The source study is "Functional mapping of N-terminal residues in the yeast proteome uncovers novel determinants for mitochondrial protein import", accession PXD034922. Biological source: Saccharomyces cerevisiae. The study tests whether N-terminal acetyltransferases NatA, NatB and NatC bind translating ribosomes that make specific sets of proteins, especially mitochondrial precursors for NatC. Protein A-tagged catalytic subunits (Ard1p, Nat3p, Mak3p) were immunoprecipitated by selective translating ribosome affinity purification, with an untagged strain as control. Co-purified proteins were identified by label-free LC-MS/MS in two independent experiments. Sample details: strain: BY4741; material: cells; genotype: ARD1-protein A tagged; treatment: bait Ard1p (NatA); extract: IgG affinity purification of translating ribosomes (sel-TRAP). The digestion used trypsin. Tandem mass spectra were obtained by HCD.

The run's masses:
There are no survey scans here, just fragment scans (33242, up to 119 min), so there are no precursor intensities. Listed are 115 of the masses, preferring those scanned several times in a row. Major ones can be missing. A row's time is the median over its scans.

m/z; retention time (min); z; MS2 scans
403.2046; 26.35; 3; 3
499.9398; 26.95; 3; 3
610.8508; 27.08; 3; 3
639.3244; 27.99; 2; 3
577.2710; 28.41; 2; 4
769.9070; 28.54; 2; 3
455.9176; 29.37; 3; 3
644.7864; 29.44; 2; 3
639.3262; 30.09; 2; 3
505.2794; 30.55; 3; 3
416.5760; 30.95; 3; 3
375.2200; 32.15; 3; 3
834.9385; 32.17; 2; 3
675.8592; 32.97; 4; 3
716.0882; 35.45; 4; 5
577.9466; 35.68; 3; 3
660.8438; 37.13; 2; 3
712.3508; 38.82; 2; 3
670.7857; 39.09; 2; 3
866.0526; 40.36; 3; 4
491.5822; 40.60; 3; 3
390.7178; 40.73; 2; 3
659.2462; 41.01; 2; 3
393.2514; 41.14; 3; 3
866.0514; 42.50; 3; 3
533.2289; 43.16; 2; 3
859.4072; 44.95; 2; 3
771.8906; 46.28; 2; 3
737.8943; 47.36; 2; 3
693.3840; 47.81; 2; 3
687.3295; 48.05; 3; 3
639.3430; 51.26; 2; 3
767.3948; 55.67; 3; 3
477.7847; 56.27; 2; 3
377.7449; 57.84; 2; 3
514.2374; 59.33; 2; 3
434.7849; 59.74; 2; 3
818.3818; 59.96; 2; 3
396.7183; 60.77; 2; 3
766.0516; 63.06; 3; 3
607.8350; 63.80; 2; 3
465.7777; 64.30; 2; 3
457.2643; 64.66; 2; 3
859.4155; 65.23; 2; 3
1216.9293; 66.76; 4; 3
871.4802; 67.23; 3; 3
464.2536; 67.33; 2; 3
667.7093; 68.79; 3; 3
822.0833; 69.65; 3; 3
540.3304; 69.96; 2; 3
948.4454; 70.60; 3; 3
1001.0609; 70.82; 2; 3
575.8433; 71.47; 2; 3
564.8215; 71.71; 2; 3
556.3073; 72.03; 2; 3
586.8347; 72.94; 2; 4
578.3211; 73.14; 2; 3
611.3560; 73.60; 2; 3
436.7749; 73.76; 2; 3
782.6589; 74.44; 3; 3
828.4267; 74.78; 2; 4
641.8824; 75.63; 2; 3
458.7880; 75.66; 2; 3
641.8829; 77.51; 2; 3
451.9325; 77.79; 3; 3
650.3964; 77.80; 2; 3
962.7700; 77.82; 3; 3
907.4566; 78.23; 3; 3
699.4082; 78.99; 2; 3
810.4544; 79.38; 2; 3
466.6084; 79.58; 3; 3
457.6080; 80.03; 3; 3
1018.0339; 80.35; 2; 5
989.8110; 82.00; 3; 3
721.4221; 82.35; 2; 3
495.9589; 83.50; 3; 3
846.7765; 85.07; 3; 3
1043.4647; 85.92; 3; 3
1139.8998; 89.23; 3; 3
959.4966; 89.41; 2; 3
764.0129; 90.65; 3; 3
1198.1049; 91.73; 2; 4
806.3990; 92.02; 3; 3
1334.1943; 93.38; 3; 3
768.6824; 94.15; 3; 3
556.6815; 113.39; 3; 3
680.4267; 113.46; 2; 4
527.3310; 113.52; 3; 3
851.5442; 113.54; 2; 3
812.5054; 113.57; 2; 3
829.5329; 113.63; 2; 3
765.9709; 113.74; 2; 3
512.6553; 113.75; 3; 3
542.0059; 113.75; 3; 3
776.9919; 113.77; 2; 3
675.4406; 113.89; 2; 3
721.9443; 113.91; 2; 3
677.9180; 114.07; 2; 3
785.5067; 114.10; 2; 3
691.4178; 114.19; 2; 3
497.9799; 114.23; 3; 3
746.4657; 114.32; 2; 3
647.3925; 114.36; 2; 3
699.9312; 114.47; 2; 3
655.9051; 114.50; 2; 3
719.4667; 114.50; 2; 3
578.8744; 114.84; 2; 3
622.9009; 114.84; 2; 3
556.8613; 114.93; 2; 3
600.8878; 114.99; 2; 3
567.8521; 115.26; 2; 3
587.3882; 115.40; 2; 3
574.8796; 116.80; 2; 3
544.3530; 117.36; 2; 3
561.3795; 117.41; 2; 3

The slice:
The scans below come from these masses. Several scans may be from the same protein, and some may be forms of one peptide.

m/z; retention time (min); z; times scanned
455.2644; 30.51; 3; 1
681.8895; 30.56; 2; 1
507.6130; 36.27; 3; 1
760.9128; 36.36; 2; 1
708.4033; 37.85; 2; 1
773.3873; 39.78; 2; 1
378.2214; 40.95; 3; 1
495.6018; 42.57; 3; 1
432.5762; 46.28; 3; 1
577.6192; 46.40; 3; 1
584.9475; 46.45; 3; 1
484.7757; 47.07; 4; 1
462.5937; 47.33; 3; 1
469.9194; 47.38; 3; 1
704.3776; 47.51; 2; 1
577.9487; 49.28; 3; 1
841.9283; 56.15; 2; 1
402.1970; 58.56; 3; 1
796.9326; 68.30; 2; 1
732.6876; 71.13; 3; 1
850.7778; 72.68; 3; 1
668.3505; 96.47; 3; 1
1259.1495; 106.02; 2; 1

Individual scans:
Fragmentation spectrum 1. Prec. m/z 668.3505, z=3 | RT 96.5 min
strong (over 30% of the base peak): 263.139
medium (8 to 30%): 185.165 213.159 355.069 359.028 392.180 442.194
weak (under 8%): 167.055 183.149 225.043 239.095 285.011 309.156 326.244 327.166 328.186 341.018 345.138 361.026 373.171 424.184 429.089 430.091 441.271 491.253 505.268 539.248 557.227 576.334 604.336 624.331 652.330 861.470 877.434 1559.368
Peak annotations:
ion	m/z
y2	263.14
b2	213.16
b3	326.24
b4	441.27
b5	604.34
b8	861.47
a2	185.17
a5	576.33
internal-PTQ-18	309.16
internal-PTQ	327.17
internal-VLD	328.19
internal-TQD	345.14
internal-SGLD	373.17
internal-LDY	392.18
internal-DPTQ	442.19
internal-VLDY	491.25
internal-LDYL	505.27
internal-PTQDP	539.25
internal-PTQDPI	652.33
Call: IVLDYLSGLDPTQDPIPF
Confidence: 90%
Source protein: N-terminal acetyltransferase A complex subunit NAT1 (NAT1, P12945)

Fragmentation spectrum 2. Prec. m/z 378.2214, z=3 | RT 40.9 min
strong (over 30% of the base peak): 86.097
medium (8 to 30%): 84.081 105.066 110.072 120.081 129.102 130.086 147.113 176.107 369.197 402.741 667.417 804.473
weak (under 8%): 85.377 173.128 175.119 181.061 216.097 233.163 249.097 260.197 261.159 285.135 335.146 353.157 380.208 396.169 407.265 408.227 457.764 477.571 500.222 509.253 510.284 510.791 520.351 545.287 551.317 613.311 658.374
Peak annotations:
ion	m/z
y1	147.11
y2	260.20
y3	407.27
y4	520.35
y5	667.42
y6	804.47
y6(2+)	402.74
y8(2+)	510.28
b5	613.31
y1-18	129.10
y1-17	130.09
a2	173.13
internal-SQ	216.10
internal-FL-28	233.16
internal-FL	261.16
internal-HF	285.14
internal-SQH-18	335.15
internal-SQH	353.16
internal-FLF	408.23
internal-SQHF	500.22
internal-HFLF	545.29
Imm-K-17	84.08
Imm-L/I	86.10
Imm-H	110.07
Imm-F	120.08
Call: LSQHFLFLK
Confidence: 99%
Source protein: N-terminal acetyltransferase A complex subunit NAT1 (NAT1, P12945)

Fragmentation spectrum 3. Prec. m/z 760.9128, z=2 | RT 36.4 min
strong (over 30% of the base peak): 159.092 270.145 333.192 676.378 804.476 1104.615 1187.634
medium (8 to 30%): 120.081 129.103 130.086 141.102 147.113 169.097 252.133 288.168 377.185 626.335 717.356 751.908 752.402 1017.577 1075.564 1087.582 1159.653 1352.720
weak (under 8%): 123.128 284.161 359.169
Peak annotations:
ion	m/z
y5	676.38
y6	804.48
y8	1017.58
y9	1104.62
y11	1352.72
b2	169.10
b3	270.15
b7	717.36
y9-17	1087.58
b3-18	252.13
a2	141.10
precursor-18(2+)	751.91
precursor-17(2+)	752.40
Imm-F	120.08
Call: PATFSNVKPLYQR
Confidence: 99%
Source protein: N-terminal acetyltransferase A complex subunit NAT1 (NAT1, P12945)

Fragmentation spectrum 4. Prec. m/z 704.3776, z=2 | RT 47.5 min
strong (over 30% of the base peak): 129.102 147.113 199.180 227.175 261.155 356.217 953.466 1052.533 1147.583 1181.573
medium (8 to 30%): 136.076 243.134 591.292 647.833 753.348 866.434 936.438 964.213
Peak annotations:
ion	m/z
y1	147.11
y2	261.16
y7	753.35
y8	866.43
y9	953.47
y10	1052.53
y11	1181.57
y11(2+)	591.29
y12(2+)	647.83
b2	227.18
b3	356.22
y1-18	129.10
y9-17	936.44
a2	199.18
internal-LE	243.13
Call: LLEVSLGIQGDNK, carrying a sodium ion in place of a proton (+21.982 Da) at an undetermined site
Confidence: 90%
Source protein: N-terminal acetyltransferase A complex subunit NAT1 (NAT1, P12945)

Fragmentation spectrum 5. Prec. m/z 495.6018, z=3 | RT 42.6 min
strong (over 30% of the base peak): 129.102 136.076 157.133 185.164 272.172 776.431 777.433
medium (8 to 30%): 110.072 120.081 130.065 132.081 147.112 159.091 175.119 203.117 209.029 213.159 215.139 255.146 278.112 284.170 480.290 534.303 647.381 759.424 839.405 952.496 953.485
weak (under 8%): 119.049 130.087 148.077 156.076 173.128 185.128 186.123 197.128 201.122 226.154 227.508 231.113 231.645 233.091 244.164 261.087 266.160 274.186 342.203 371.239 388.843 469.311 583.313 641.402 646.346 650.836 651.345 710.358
Peak annotations:
ion	m/z
y1	175.12
y2	272.17
y5	710.36
y6	839.41
y7	952.50
y10(2+)	650.84
b2	185.13
y2-17	255.15
a2	157.13
Imm-F	120.08
Imm-Y	136.08
Call: ALYGKLEQFYPR
Confidence: 99%
Source protein: N-terminal acetyltransferase A complex subunit NAT1 (NAT1, P12945)

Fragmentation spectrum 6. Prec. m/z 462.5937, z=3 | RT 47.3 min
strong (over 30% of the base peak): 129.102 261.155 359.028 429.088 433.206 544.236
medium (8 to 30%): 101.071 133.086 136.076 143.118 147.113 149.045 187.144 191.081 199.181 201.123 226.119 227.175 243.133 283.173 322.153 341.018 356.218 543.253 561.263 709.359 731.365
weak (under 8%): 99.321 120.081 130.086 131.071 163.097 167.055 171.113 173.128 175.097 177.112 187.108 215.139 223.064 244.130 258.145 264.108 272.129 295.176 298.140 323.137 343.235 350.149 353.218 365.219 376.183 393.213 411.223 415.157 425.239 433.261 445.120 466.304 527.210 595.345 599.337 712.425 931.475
Compared with scan 4, this peptide measures about 21.98 Da lighter. The peaks in common include that scan's b2, b3, y1 and y2. Shifted by that mass: scan 4's y7 to 731.37, y9 to 931.48.
Peak annotations:
ion	m/z
y1	147.11
y2	261.16
y3	376.18
y4	433.21
y5	561.26
y7	731.37
y9	931.48
b2	227.18
b3	356.22
b7	712.43
y1-18	129.10
y1-17	130.09
y2-17	244.13
y5-18	543.25
y5-17	544.24
y5-18(2+)	272.13
a2	199.18
internal-SLG	258.15
internal-QGDN	415.16
Imm-Q	101.07
Call: LLEVSLGIQGDNK
Confidence: 99%
Source protein: N-terminal acetyltransferase A complex subunit NAT1 (NAT1, P12945)

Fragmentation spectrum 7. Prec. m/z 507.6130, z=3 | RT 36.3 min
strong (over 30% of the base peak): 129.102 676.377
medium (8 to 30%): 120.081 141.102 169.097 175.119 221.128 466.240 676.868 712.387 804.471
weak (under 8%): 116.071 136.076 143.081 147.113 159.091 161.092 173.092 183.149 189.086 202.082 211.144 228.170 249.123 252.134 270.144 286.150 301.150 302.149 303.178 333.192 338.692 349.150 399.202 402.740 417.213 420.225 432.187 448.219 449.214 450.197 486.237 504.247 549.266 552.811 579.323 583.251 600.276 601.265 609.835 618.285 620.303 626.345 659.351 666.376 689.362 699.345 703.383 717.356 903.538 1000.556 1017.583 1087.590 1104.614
The same neutral mass as scan 3, at another charge and at about the same time. The peaks in common include that scan's b2, b3, b7, y5, y6, y8 and y9.
Peak annotations:
ion	m/z
y1	175.12
y2	303.18
y3	466.24
y4	579.32
y5	676.38
y5(2+)	338.69
y6	804.47
y6(2+)	402.74
y7	903.54
y8	1017.58
y9	1104.61
y9(2+)	552.81
y10(2+)	626.35
y11(2+)	676.87
y12(2+)	712.39
b2	169.10
b3	270.14
b4	417.21
b5	504.25
b6	618.29
b7	717.36
y2-17	286.15
y3-17	449.21
y5-17	659.35
y8-17	1000.56
y9-17	1087.59
y12-18(2+)	703.38
b3-18	252.13
b4-18	399.20
b5-18	486.24
b6-18	600.28
b6-17	601.27
b7-18	699.35
a2	141.10
a7	689.36
internal-AT	173.09
internal-PL-28	183.15
internal-SN	202.08
internal-PL	211.14
internal-TF-28	221.13
internal-VK	228.17
internal-TF	249.12
internal-SNV	301.15
internal-FSN	349.15
internal-FSNV	448.22
internal-TFSN	450.20
Imm-F	120.08
Imm-Y	136.08
Call: PATFSNVKPLYQR
Confidence: 99%
Source protein: N-terminal acetyltransferase A complex subunit NAT1 (NAT1, P12945)

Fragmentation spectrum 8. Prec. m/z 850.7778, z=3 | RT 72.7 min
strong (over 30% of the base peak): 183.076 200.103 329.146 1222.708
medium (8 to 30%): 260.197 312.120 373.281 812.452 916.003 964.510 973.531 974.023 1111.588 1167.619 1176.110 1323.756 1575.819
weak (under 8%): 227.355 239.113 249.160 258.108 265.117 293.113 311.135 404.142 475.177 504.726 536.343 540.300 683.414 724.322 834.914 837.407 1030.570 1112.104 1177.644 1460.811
Peak annotations:
ion	m/z
y2	260.20
y3	373.28
y4	536.34
y5	683.41
y6	812.45
y10	1222.71
y11	1323.76
y12	1460.81
y16(2+)	916.00
y19(2+)	1111.59
y20(2+)	1176.11
b2	200.10
b3	329.15
y17-18(2+)	964.51
b2-17	183.08
b3-18	311.14
b3-17	312.12
b4-17	475.18
internal-HT	239.11
internal-QE	258.11
internal-EY-28	265.12
internal-EY	293.11
internal-PTLVE	540.30
Call: AQEYIDAALDHTPTLVEFYILK
Confidence: 99%
Source protein: N-terminal acetyltransferase A complex subunit NAT1 (NAT1, P12945)

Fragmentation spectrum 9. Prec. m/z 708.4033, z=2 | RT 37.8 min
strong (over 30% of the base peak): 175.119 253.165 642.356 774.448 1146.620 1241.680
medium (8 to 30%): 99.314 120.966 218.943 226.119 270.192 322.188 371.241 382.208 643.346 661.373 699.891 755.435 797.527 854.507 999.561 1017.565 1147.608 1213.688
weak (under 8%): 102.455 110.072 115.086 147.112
Peak annotations:
ion	m/z
y1	175.12
y5	642.36
y6	755.44
y7	854.51
y8	1017.57
y9	1146.62
b2	270.19
b5	661.37
b6	774.45
b8	999.56
b10	1241.68
b2-17	253.17
b3-17	382.21
a3	371.24
a10	1213.69
precursor-17(2+)	699.89
internal-PQ	226.12
Call: LREYVLPQLER
Confidence: 99%
Source protein: N-terminal acetyltransferase A complex subunit NAT1 (NAT1, P12945)

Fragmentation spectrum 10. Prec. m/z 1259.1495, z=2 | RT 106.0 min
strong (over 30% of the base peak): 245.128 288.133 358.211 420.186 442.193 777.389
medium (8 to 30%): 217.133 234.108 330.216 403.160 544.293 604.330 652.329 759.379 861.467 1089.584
Compared with scan 1, this peptide measures about 514.25 Da heavier. Recurring here: that scan's b5 and b8. Moved by the same mass: that scan's y2 to 777.39 (y6 here).
Peak annotations:
ion	m/z
y2	234.11
y3	420.19
y6	777.39
b5	604.33
b8	861.47
b10	1089.58
y3-17	403.16
y6-18	759.38
internal-PF-28	217.13
internal-PF	245.13
internal-WT	288.13
internal-IPF	358.21
internal-DPTQ	442.19
internal-PFIW	544.29
internal-PTQDPI	652.33
Call: IVLDYLSGLDPTQDPIPFIWTN
Confidence: 90%
Source protein: N-terminal acetyltransferase A complex subunit NAT1 (NAT1, P12945)

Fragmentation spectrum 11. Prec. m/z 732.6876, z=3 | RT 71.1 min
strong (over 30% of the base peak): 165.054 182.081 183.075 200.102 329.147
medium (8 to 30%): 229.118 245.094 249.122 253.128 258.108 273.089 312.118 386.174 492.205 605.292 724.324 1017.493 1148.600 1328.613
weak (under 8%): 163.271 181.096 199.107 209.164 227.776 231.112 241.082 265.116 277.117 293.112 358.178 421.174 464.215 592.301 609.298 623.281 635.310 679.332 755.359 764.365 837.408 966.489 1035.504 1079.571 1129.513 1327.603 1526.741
Peak annotations:
ion	m/z
y1	182.08
b2	200.10
b3	329.15
b4	492.21
b5	605.29
b12	1328.61
b2-17	183.08
b3-17	312.12
b14-17(2+)	755.36
a4	464.22
internal-TP-18	181.10
internal-TP	199.11
internal-ID	229.12
internal-EF-28	249.12
internal-QE	258.11
internal-EY-28	265.12
internal-EF	277.12
internal-EY	293.11
internal-QEY	421.17
Call: AQEYIDAALDHTPTLVEFY
Confidence: 90%
Source protein: N-terminal acetyltransferase A complex subunit NAT1 (NAT1, P12945)

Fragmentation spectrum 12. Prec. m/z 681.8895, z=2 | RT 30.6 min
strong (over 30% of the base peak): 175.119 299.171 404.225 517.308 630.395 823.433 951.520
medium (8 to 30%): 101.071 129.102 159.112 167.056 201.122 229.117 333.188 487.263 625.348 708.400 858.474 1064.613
Peak annotations:
ion	m/z
y1	175.12
y6	708.40
y7	823.43
y8	951.52
y9	1064.61
y11(2+)	625.35
b3	299.17
internal-SI	201.12
Imm-Q	101.07
Call: LGQLKDASIVYR
Confidence: 99%
Source protein: N-terminal acetyltransferase A complex subunit NAT1 (NAT1, P12945)

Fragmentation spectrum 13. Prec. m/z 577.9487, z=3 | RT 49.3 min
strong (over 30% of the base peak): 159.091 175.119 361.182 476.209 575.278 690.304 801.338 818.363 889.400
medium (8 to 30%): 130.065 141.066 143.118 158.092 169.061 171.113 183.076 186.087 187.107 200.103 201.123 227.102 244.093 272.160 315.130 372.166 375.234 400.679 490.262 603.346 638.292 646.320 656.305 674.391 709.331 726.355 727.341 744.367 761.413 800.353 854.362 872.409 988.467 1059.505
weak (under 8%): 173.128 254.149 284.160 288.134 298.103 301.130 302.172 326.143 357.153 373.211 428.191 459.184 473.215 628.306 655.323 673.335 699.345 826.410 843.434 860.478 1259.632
Peak annotations:
ion	m/z
y1	175.12
y3	361.18
y4	476.21
y5	575.28
y6	690.30
y7	818.36
y8	889.40
y9	988.47
y10	1059.51
y12	1259.63
b2	186.09
b3	372.17
b4	473.22
b6	673.34
b7	744.37
b8	843.43
y4-17	459.18
y7-18	800.35
y7-17	801.34
y7-18(2+)	400.68
b2-17	169.06
b6-18	655.32
b6-17	656.31
b7-18	726.36
b7-17	727.34
b8-17	826.41
a2	158.09
internal-AV-28	143.12
internal-AV	171.11
internal-SL-28	173.13
internal-AQ	200.10
internal-SL	201.12
internal-QD	244.09
internal-SLA-18	254.15
internal-SLA	272.16
internal-TSL-18	284.16
internal-WT	288.13
internal-NW	301.13
internal-TSL	302.17
internal-AQD	315.13
Imm-W	159.09
Call: ANWTSLAVAQDVN[Deamidated]GER
Confidence: 99%
Source protein: N-terminal acetyltransferase A complex subunit NAT1 (NAT1, P12945)

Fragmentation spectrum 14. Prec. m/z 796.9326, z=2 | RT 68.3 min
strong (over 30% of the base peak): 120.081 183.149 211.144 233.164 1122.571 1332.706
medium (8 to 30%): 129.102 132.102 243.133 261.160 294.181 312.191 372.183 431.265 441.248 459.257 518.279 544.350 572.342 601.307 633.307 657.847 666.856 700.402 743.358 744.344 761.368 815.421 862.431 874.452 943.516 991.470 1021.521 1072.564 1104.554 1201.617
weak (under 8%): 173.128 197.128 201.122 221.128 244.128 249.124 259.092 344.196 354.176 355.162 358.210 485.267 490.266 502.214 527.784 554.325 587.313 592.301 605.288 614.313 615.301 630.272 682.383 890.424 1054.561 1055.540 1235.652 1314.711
Peak annotations:
ion	m/z
y1	132.10
y4	518.28
y5	633.31
y6	761.37
y7	874.45
y8	1021.52
y9	1122.57
y10	1235.65
b2	261.16
b3	358.21
b5	572.34
b11	1332.71
b11(2+)	666.86
y2-18	243.13
y3-18	372.18
y5-18	615.30
y6-18	743.36
y6-17	744.34
y9-18	1104.55
b5-18	554.33
b8-17	943.52
b11-18	1314.71
b11-18(2+)	657.85
a2	233.16
a5	544.35
internal-IP-28	183.15
internal-IP	211.14
internal-TF-28	221.13
internal-DK	244.13
internal-TF	249.12
internal-EE	259.09
internal-PLT-18	294.18
internal-PLT	312.19
internal-PLTF	459.26
internal-TFLQ	490.27
internal-DKEE	502.21
internal-PLTFLQ	700.40
Imm-F	120.08
Call: FIPLTFLQDKEEL
Confidence: 99%
Source protein: N-terminal acetyltransferase A complex subunit NAT1 (NAT1, P12945)

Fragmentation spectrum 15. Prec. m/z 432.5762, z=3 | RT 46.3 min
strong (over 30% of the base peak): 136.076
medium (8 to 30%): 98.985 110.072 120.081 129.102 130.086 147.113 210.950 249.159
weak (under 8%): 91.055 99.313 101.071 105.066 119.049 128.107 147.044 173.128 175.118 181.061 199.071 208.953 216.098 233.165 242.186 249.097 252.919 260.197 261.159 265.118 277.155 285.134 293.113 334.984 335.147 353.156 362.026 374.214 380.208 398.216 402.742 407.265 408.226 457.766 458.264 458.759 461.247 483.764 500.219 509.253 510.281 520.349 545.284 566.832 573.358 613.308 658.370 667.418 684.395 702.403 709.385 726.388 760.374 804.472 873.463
Compared with scan 2, this peptide measures about 163.06 Da heavier. Shared peaks include that scan's y1, y2, y3, y4, y5, y6 and y6(2+).
Peak annotations:
ion	m/z
y1	147.11
y2	260.20
y3	407.27
y4	520.35
y5	667.42
y6	804.47
y6(2+)	402.74
y9(2+)	566.83
b2	277.16
y1-18	129.10
y1-17	130.09
y2-18	242.19
a2	249.16
internal-SQ	216.10
internal-FL-28	233.17
internal-FL	261.16
internal-HF	285.13
internal-SQH-18	335.15
internal-SQH	353.16
internal-HFL	398.22
internal-FLF	408.23
internal-HFLF	545.28
Imm-Q	101.07
Imm-H	110.07
Imm-F	120.08
Imm-Y	136.08
Call: YLSQHFLFLK
Confidence: 99%
Source protein: N-terminal acetyltransferase A complex subunit NAT1 (NAT1, P12945)

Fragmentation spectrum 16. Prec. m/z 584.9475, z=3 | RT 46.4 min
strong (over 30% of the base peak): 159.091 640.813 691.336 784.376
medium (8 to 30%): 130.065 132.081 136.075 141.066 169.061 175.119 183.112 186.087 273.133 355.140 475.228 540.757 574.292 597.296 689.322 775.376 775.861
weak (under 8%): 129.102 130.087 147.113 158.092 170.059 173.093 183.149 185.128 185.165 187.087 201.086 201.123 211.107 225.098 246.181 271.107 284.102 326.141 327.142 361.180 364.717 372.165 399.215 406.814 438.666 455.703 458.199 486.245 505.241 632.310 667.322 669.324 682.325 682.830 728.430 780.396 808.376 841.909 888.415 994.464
Against scan 13, this peptide measures about 21.00 Da heavier. Shared peaks include that scan's b2, b3, y1 and y3.
Peak annotations:
ion	m/z
y1	175.12
y3	361.18
y4	475.23
y5	574.29
y8(2+)	455.70
y9(2+)	505.24
y10(2+)	540.76
y11(2+)	597.30
y12(2+)	640.81
y13(2+)	691.34
y14(2+)	784.38
b2	186.09
b3	372.17
y4-17	458.20
y13-18(2+)	682.33
y13-17(2+)	682.83
y14-18(2+)	775.38
y14-17(2+)	775.86
b2-17	169.06
b3-17	355.14
a2	158.09
internal-SL-18	183.11
internal-LA	185.13
internal-SL	201.12
Imm-W	159.09
Call: ANWTSLAVAQDVNGER plus a sodium ion in place of a proton (+21.982 Da), site not determined
Confidence: 90%
Source protein: N-terminal acetyltransferase A complex subunit NAT1 (NAT1, P12945)

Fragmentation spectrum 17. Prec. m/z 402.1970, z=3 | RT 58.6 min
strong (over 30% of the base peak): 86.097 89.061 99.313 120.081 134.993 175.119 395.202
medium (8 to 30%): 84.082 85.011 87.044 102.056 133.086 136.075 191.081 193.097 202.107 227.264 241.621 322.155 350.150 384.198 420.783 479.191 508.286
Peak annotations:
ion	m/z
y1	175.12
y3	395.20
y4	508.29
b2	350.15
b3	479.19
a2	322.16
Imm-L/I	86.10
Imm-E	102.06
Imm-F	120.08
Imm-Y	136.08
Call: YWEAFLGYR
Confidence: 99%
Source protein: N-terminal acetyltransferase A complex subunit NAT1 (NAT1, P12945)

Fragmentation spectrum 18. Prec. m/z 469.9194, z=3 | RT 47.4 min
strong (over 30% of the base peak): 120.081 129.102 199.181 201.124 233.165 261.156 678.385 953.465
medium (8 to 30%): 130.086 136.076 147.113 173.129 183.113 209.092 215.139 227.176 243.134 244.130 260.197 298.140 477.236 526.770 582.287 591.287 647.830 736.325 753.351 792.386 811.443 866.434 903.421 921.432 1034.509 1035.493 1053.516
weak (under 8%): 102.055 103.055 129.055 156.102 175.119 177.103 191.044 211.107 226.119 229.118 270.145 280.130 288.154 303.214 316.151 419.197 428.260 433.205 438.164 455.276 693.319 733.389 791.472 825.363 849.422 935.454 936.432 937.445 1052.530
Same neutral mass as scan 4, in a different charge state and at about the same time. The peaks in common include that scan's y1, y2, y7, y8, y9, y10, y11(2+) and y12(2+).
Peak annotations:
ion	m/z
y1	147.11
y2	261.16
y7	753.35
y8	866.43
y9	953.47
y9(2+)	477.24
y10	1052.53
y10(2+)	526.77
y11(2+)	591.29
y12(2+)	647.83
b2	227.18
y1-18	129.10
y1-17	130.09
y2-17	244.13
y4-17	438.16
y7-17	736.33
y9-18	935.45
y9-17	936.43
y11-18(2+)	582.29
a2	199.18
internal-SL-28	173.13
internal-SL-18	183.11
internal-SL	201.12
internal-EV-18	211.11
internal-LE-28	215.14
internal-EV	229.12
internal-LE	243.13
internal-EVS-18	298.14
internal-EVS	316.15
Imm-E	102.06
Call: LLEVSLGIQGDNK with a sodium ion in place of a proton (+21.982 Da); the site is not settled
Confidence: 90%
Source protein: N-terminal acetyltransferase A complex subunit NAT1 (NAT1, P12945)

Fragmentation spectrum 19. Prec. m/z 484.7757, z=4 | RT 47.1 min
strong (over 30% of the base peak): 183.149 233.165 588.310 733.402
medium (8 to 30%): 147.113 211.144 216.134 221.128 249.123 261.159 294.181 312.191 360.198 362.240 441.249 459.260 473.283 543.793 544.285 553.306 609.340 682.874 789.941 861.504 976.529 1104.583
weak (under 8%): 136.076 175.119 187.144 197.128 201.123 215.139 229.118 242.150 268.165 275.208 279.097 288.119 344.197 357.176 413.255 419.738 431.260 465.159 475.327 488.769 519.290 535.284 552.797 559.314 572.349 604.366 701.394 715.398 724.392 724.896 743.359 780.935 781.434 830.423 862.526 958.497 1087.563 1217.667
Against scan 14, this peptide measures about 343.22 Da heavier. Recurring here: scan 14's b2 and b5. Shifted by that mass: scan 14's y1 to 475.33 (y4 here), y4 to 861.50 (y7 here), y5 to 976.53 (y8 here), y6 to 1104.58 (y9 here), y7 to 1217.67 (y10 here).
Peak annotations:
ion	m/z
y1	147.11
y2	275.21
y3	362.24
y4	475.33
y5	604.37
y6	733.40
y7	861.50
y7(2+)	431.26
y8	976.53
y8(2+)	488.77
y9	1104.58
y9(2+)	552.80
y10	1217.67
y10(2+)	609.34
y11(2+)	682.87
y13(2+)	789.94
y14(3+)	559.31
y14(4+)	419.74
b2	261.16
b5	572.35
y6-18	715.40
y9-17	1087.56
y9-18(2+)	543.79
y9-17(2+)	544.29
y12-18(2+)	724.39
y13-18(2+)	780.94
y13-17(2+)	781.43
a2	233.17
internal-IP-28	183.15
internal-LT-28	187.14
internal-LT-18	197.13
internal-LS	201.12
internal-IP	211.14
internal-LT	215.14
internal-SK	216.13
internal-TF-28	221.13
internal-LQ	242.15
internal-TF	249.12
internal-PLT-18	294.18
internal-PLT	312.19
internal-LQD	357.18
internal-PLTF	459.26
y12-18(2+)+i	724.90
Call: FIPLTFLQDKEELSKK
Confidence: 98%
Source protein: N-terminal acetyltransferase A complex subunit NAT1 (NAT1, P12945)

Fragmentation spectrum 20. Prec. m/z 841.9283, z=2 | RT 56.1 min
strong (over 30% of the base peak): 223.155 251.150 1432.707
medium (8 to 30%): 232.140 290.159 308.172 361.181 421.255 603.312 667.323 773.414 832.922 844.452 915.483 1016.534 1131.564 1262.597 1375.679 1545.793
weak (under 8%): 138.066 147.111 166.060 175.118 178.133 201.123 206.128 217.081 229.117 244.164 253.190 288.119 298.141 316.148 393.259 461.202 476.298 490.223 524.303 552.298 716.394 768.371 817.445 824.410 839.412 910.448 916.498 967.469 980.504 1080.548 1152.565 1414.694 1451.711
Peak annotations:
ion	m/z
y1	175.12
y2	232.14
y3	361.18
y4	490.22
y5	603.31
y6	716.39
y7	773.41
y8	844.45
y9	915.48
y10	1016.53
y11	1131.56
y12	1262.60
y13	1375.68
y14	1432.71
y15	1545.79
b2	251.15
b3	308.17
b4	421.26
b5	552.30
b6	667.32
b7	768.37
b8	839.41
b9	910.45
b10	967.47
b11	1080.55
b14	1451.71
y14-18	1414.69
b3-18	290.16
a2	223.16
a4	393.26
a5	524.30
precursor-18(2+)	832.92
internal-DT	217.08
internal-DTA	288.12
internal-LMDT	461.20
Call: HLGLMDTAAGILEEGR
Confidence: 99%
Source protein: N-terminal acetyltransferase A complex subunit NAT1 (NAT1, P12945)

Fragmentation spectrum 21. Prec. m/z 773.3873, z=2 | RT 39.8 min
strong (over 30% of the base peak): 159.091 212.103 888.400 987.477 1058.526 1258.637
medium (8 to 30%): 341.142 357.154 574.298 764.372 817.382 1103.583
Peak annotations:
ion	m/z
y5	574.30
y7	817.38
y8	888.40
y9	987.48
y10	1058.53
y12	1258.64
b3-18	357.15
precursor-18(2+)	764.37
Imm-W	159.09
Call: WTSLAVAQDVNGER
Confidence: 90%
Source protein: N-terminal acetyltransferase A complex subunit NAT1 (NAT1, P12945)

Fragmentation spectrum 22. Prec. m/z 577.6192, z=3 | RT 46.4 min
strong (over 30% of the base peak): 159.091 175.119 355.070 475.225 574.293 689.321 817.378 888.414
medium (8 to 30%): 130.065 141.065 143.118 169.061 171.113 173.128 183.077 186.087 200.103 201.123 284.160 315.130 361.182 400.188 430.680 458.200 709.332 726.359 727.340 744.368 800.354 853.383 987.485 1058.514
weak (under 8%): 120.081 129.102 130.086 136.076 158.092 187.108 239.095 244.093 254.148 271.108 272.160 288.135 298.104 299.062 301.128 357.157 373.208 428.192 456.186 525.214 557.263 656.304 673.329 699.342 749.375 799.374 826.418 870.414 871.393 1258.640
Compared with scan 13, this peptide measures about 0.99 Da lighter. Recurring here: scan 13's b2, b6, b7, y1 and y3. Shifted by that mass: scan 13's y4 to 475.23, y5 to 574.29, y6 to 689.32, y7 to 817.38, y8 to 888.41.
Peak annotations:
ion	m/z
y1	175.12
y3	361.18
y4	475.23
y5	574.29
y6	689.32
y7	817.38
y8	888.41
y9	987.49
y10	1058.51
y12	1258.64
b2	186.09
b6	673.33
b7	744.37
y4-17	458.20
y5-17	557.26
y7-18	799.37
y7-17	800.35
y7-18(2+)	400.19
y8-17	871.39
b2-17	169.06
b4-17	456.19
b6-17	656.30
b7-18	726.36
b7-17	727.34
a2	158.09
internal-AV-28	143.12
internal-AV	171.11
internal-SL-28	173.13
internal-AQ	200.10
internal-SL	201.12
internal-QD	244.09
internal-SLA-18	254.15
internal-SLA	272.16
internal-WT	288.14
internal-NW	301.13
internal-AQD	315.13
internal-TSLA	373.21
Imm-W	159.09
Call: ANWTSLAVAQDVNGER
Confidence: 99%
Source protein: N-terminal acetyltransferase A complex subunit NAT1 (NAT1, P12945)

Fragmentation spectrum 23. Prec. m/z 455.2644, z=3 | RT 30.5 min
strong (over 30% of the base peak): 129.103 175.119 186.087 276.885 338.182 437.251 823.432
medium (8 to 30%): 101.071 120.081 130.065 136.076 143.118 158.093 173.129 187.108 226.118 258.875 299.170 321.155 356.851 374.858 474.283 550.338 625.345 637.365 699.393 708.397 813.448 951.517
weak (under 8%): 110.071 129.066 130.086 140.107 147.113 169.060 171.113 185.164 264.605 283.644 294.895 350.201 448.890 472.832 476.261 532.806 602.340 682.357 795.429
Peak annotations:
ion	m/z
y1	175.12
y2	338.18
y3	437.25
y4	550.34
y5	637.37
y6	708.40
y7	823.43
y8	951.52
y8(2+)	476.26
y9(2+)	532.81
y11(2+)	625.35
b2	171.11
b3	299.17
b8	813.45
y1-17	158.09
y2-17	321.16
b8-18	795.43
a2	143.12
internal-GQ	186.09
Imm-Q	101.07
Imm-Y	136.08
Call: LGQLKDASIVYR selected as M+1
Confidence: 99%
Source protein: N-terminal acetyltransferase A complex subunit NAT1 (NAT1, P12945)

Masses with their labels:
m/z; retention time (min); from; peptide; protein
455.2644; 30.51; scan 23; LGQLKDASIVYR selected as M+1; NAT1
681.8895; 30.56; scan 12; LGQLKDASIVYR; NAT1
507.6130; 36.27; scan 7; PATFSNVKPLYQR; NAT1
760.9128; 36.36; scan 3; PATFSNVKPLYQR; NAT1
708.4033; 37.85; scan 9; LREYVLPQLER; NAT1
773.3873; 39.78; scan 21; WTSLAVAQDVNGER; NAT1
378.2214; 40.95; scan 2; LSQHFLFLK; NAT1
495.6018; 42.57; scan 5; ALYGKLEQFYPR; NAT1
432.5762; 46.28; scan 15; YLSQHFLFLK; NAT1
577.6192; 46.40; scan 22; ANWTSLAVAQDVNGER; NAT1
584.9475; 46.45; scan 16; ANWTSLAVAQDVNGER with a sodium ion in place of a proton (+21.982 Da) (unlocalised); NAT1
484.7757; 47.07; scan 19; FIPLTFLQDKEELSKK; NAT1
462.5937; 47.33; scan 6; LLEVSLGIQGDNK; NAT1
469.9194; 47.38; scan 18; LLEVSLGIQGDNK + a sodium ion in place of a proton (+21.982 Da) (site open); NAT1
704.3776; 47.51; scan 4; LLEVSLGIQGDNK plus a sodium ion in place of a proton (+21.982 Da), site not determined; NAT1
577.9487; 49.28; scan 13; ANWTSLAVAQDVN[Deamidated]GER; NAT1
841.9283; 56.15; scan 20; HLGLMDTAAGILEEGR; NAT1
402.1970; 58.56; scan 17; YWEAFLGYR; NAT1
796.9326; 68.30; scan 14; FIPLTFLQDKEEL; NAT1
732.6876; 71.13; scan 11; AQEYIDAALDHTPTLVEFY; NAT1
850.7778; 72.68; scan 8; AQEYIDAALDHTPTLVEFYILK; NAT1
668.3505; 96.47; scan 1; IVLDYLSGLDPTQDPIPF; NAT1
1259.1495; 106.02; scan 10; IVLDYLSGLDPTQDPIPFIWTN; NAT1

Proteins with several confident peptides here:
- Scans 1, 2, 3, 4, 5, 6, 7, 8, 9, 10, 11, 12, 13, 14, 15, 16, 17, 18, 19, 20, 21, 22 and 23: 17 peptides of N-terminal acetyltransferase A complex subunit NAT1 (NAT1, P12945). These scans cover residues 151-175, 254-265, 280-292, 296-307, 313-339, 342-354, 366-387, 389-398, 403-424 and 430-445 of its 854 residues.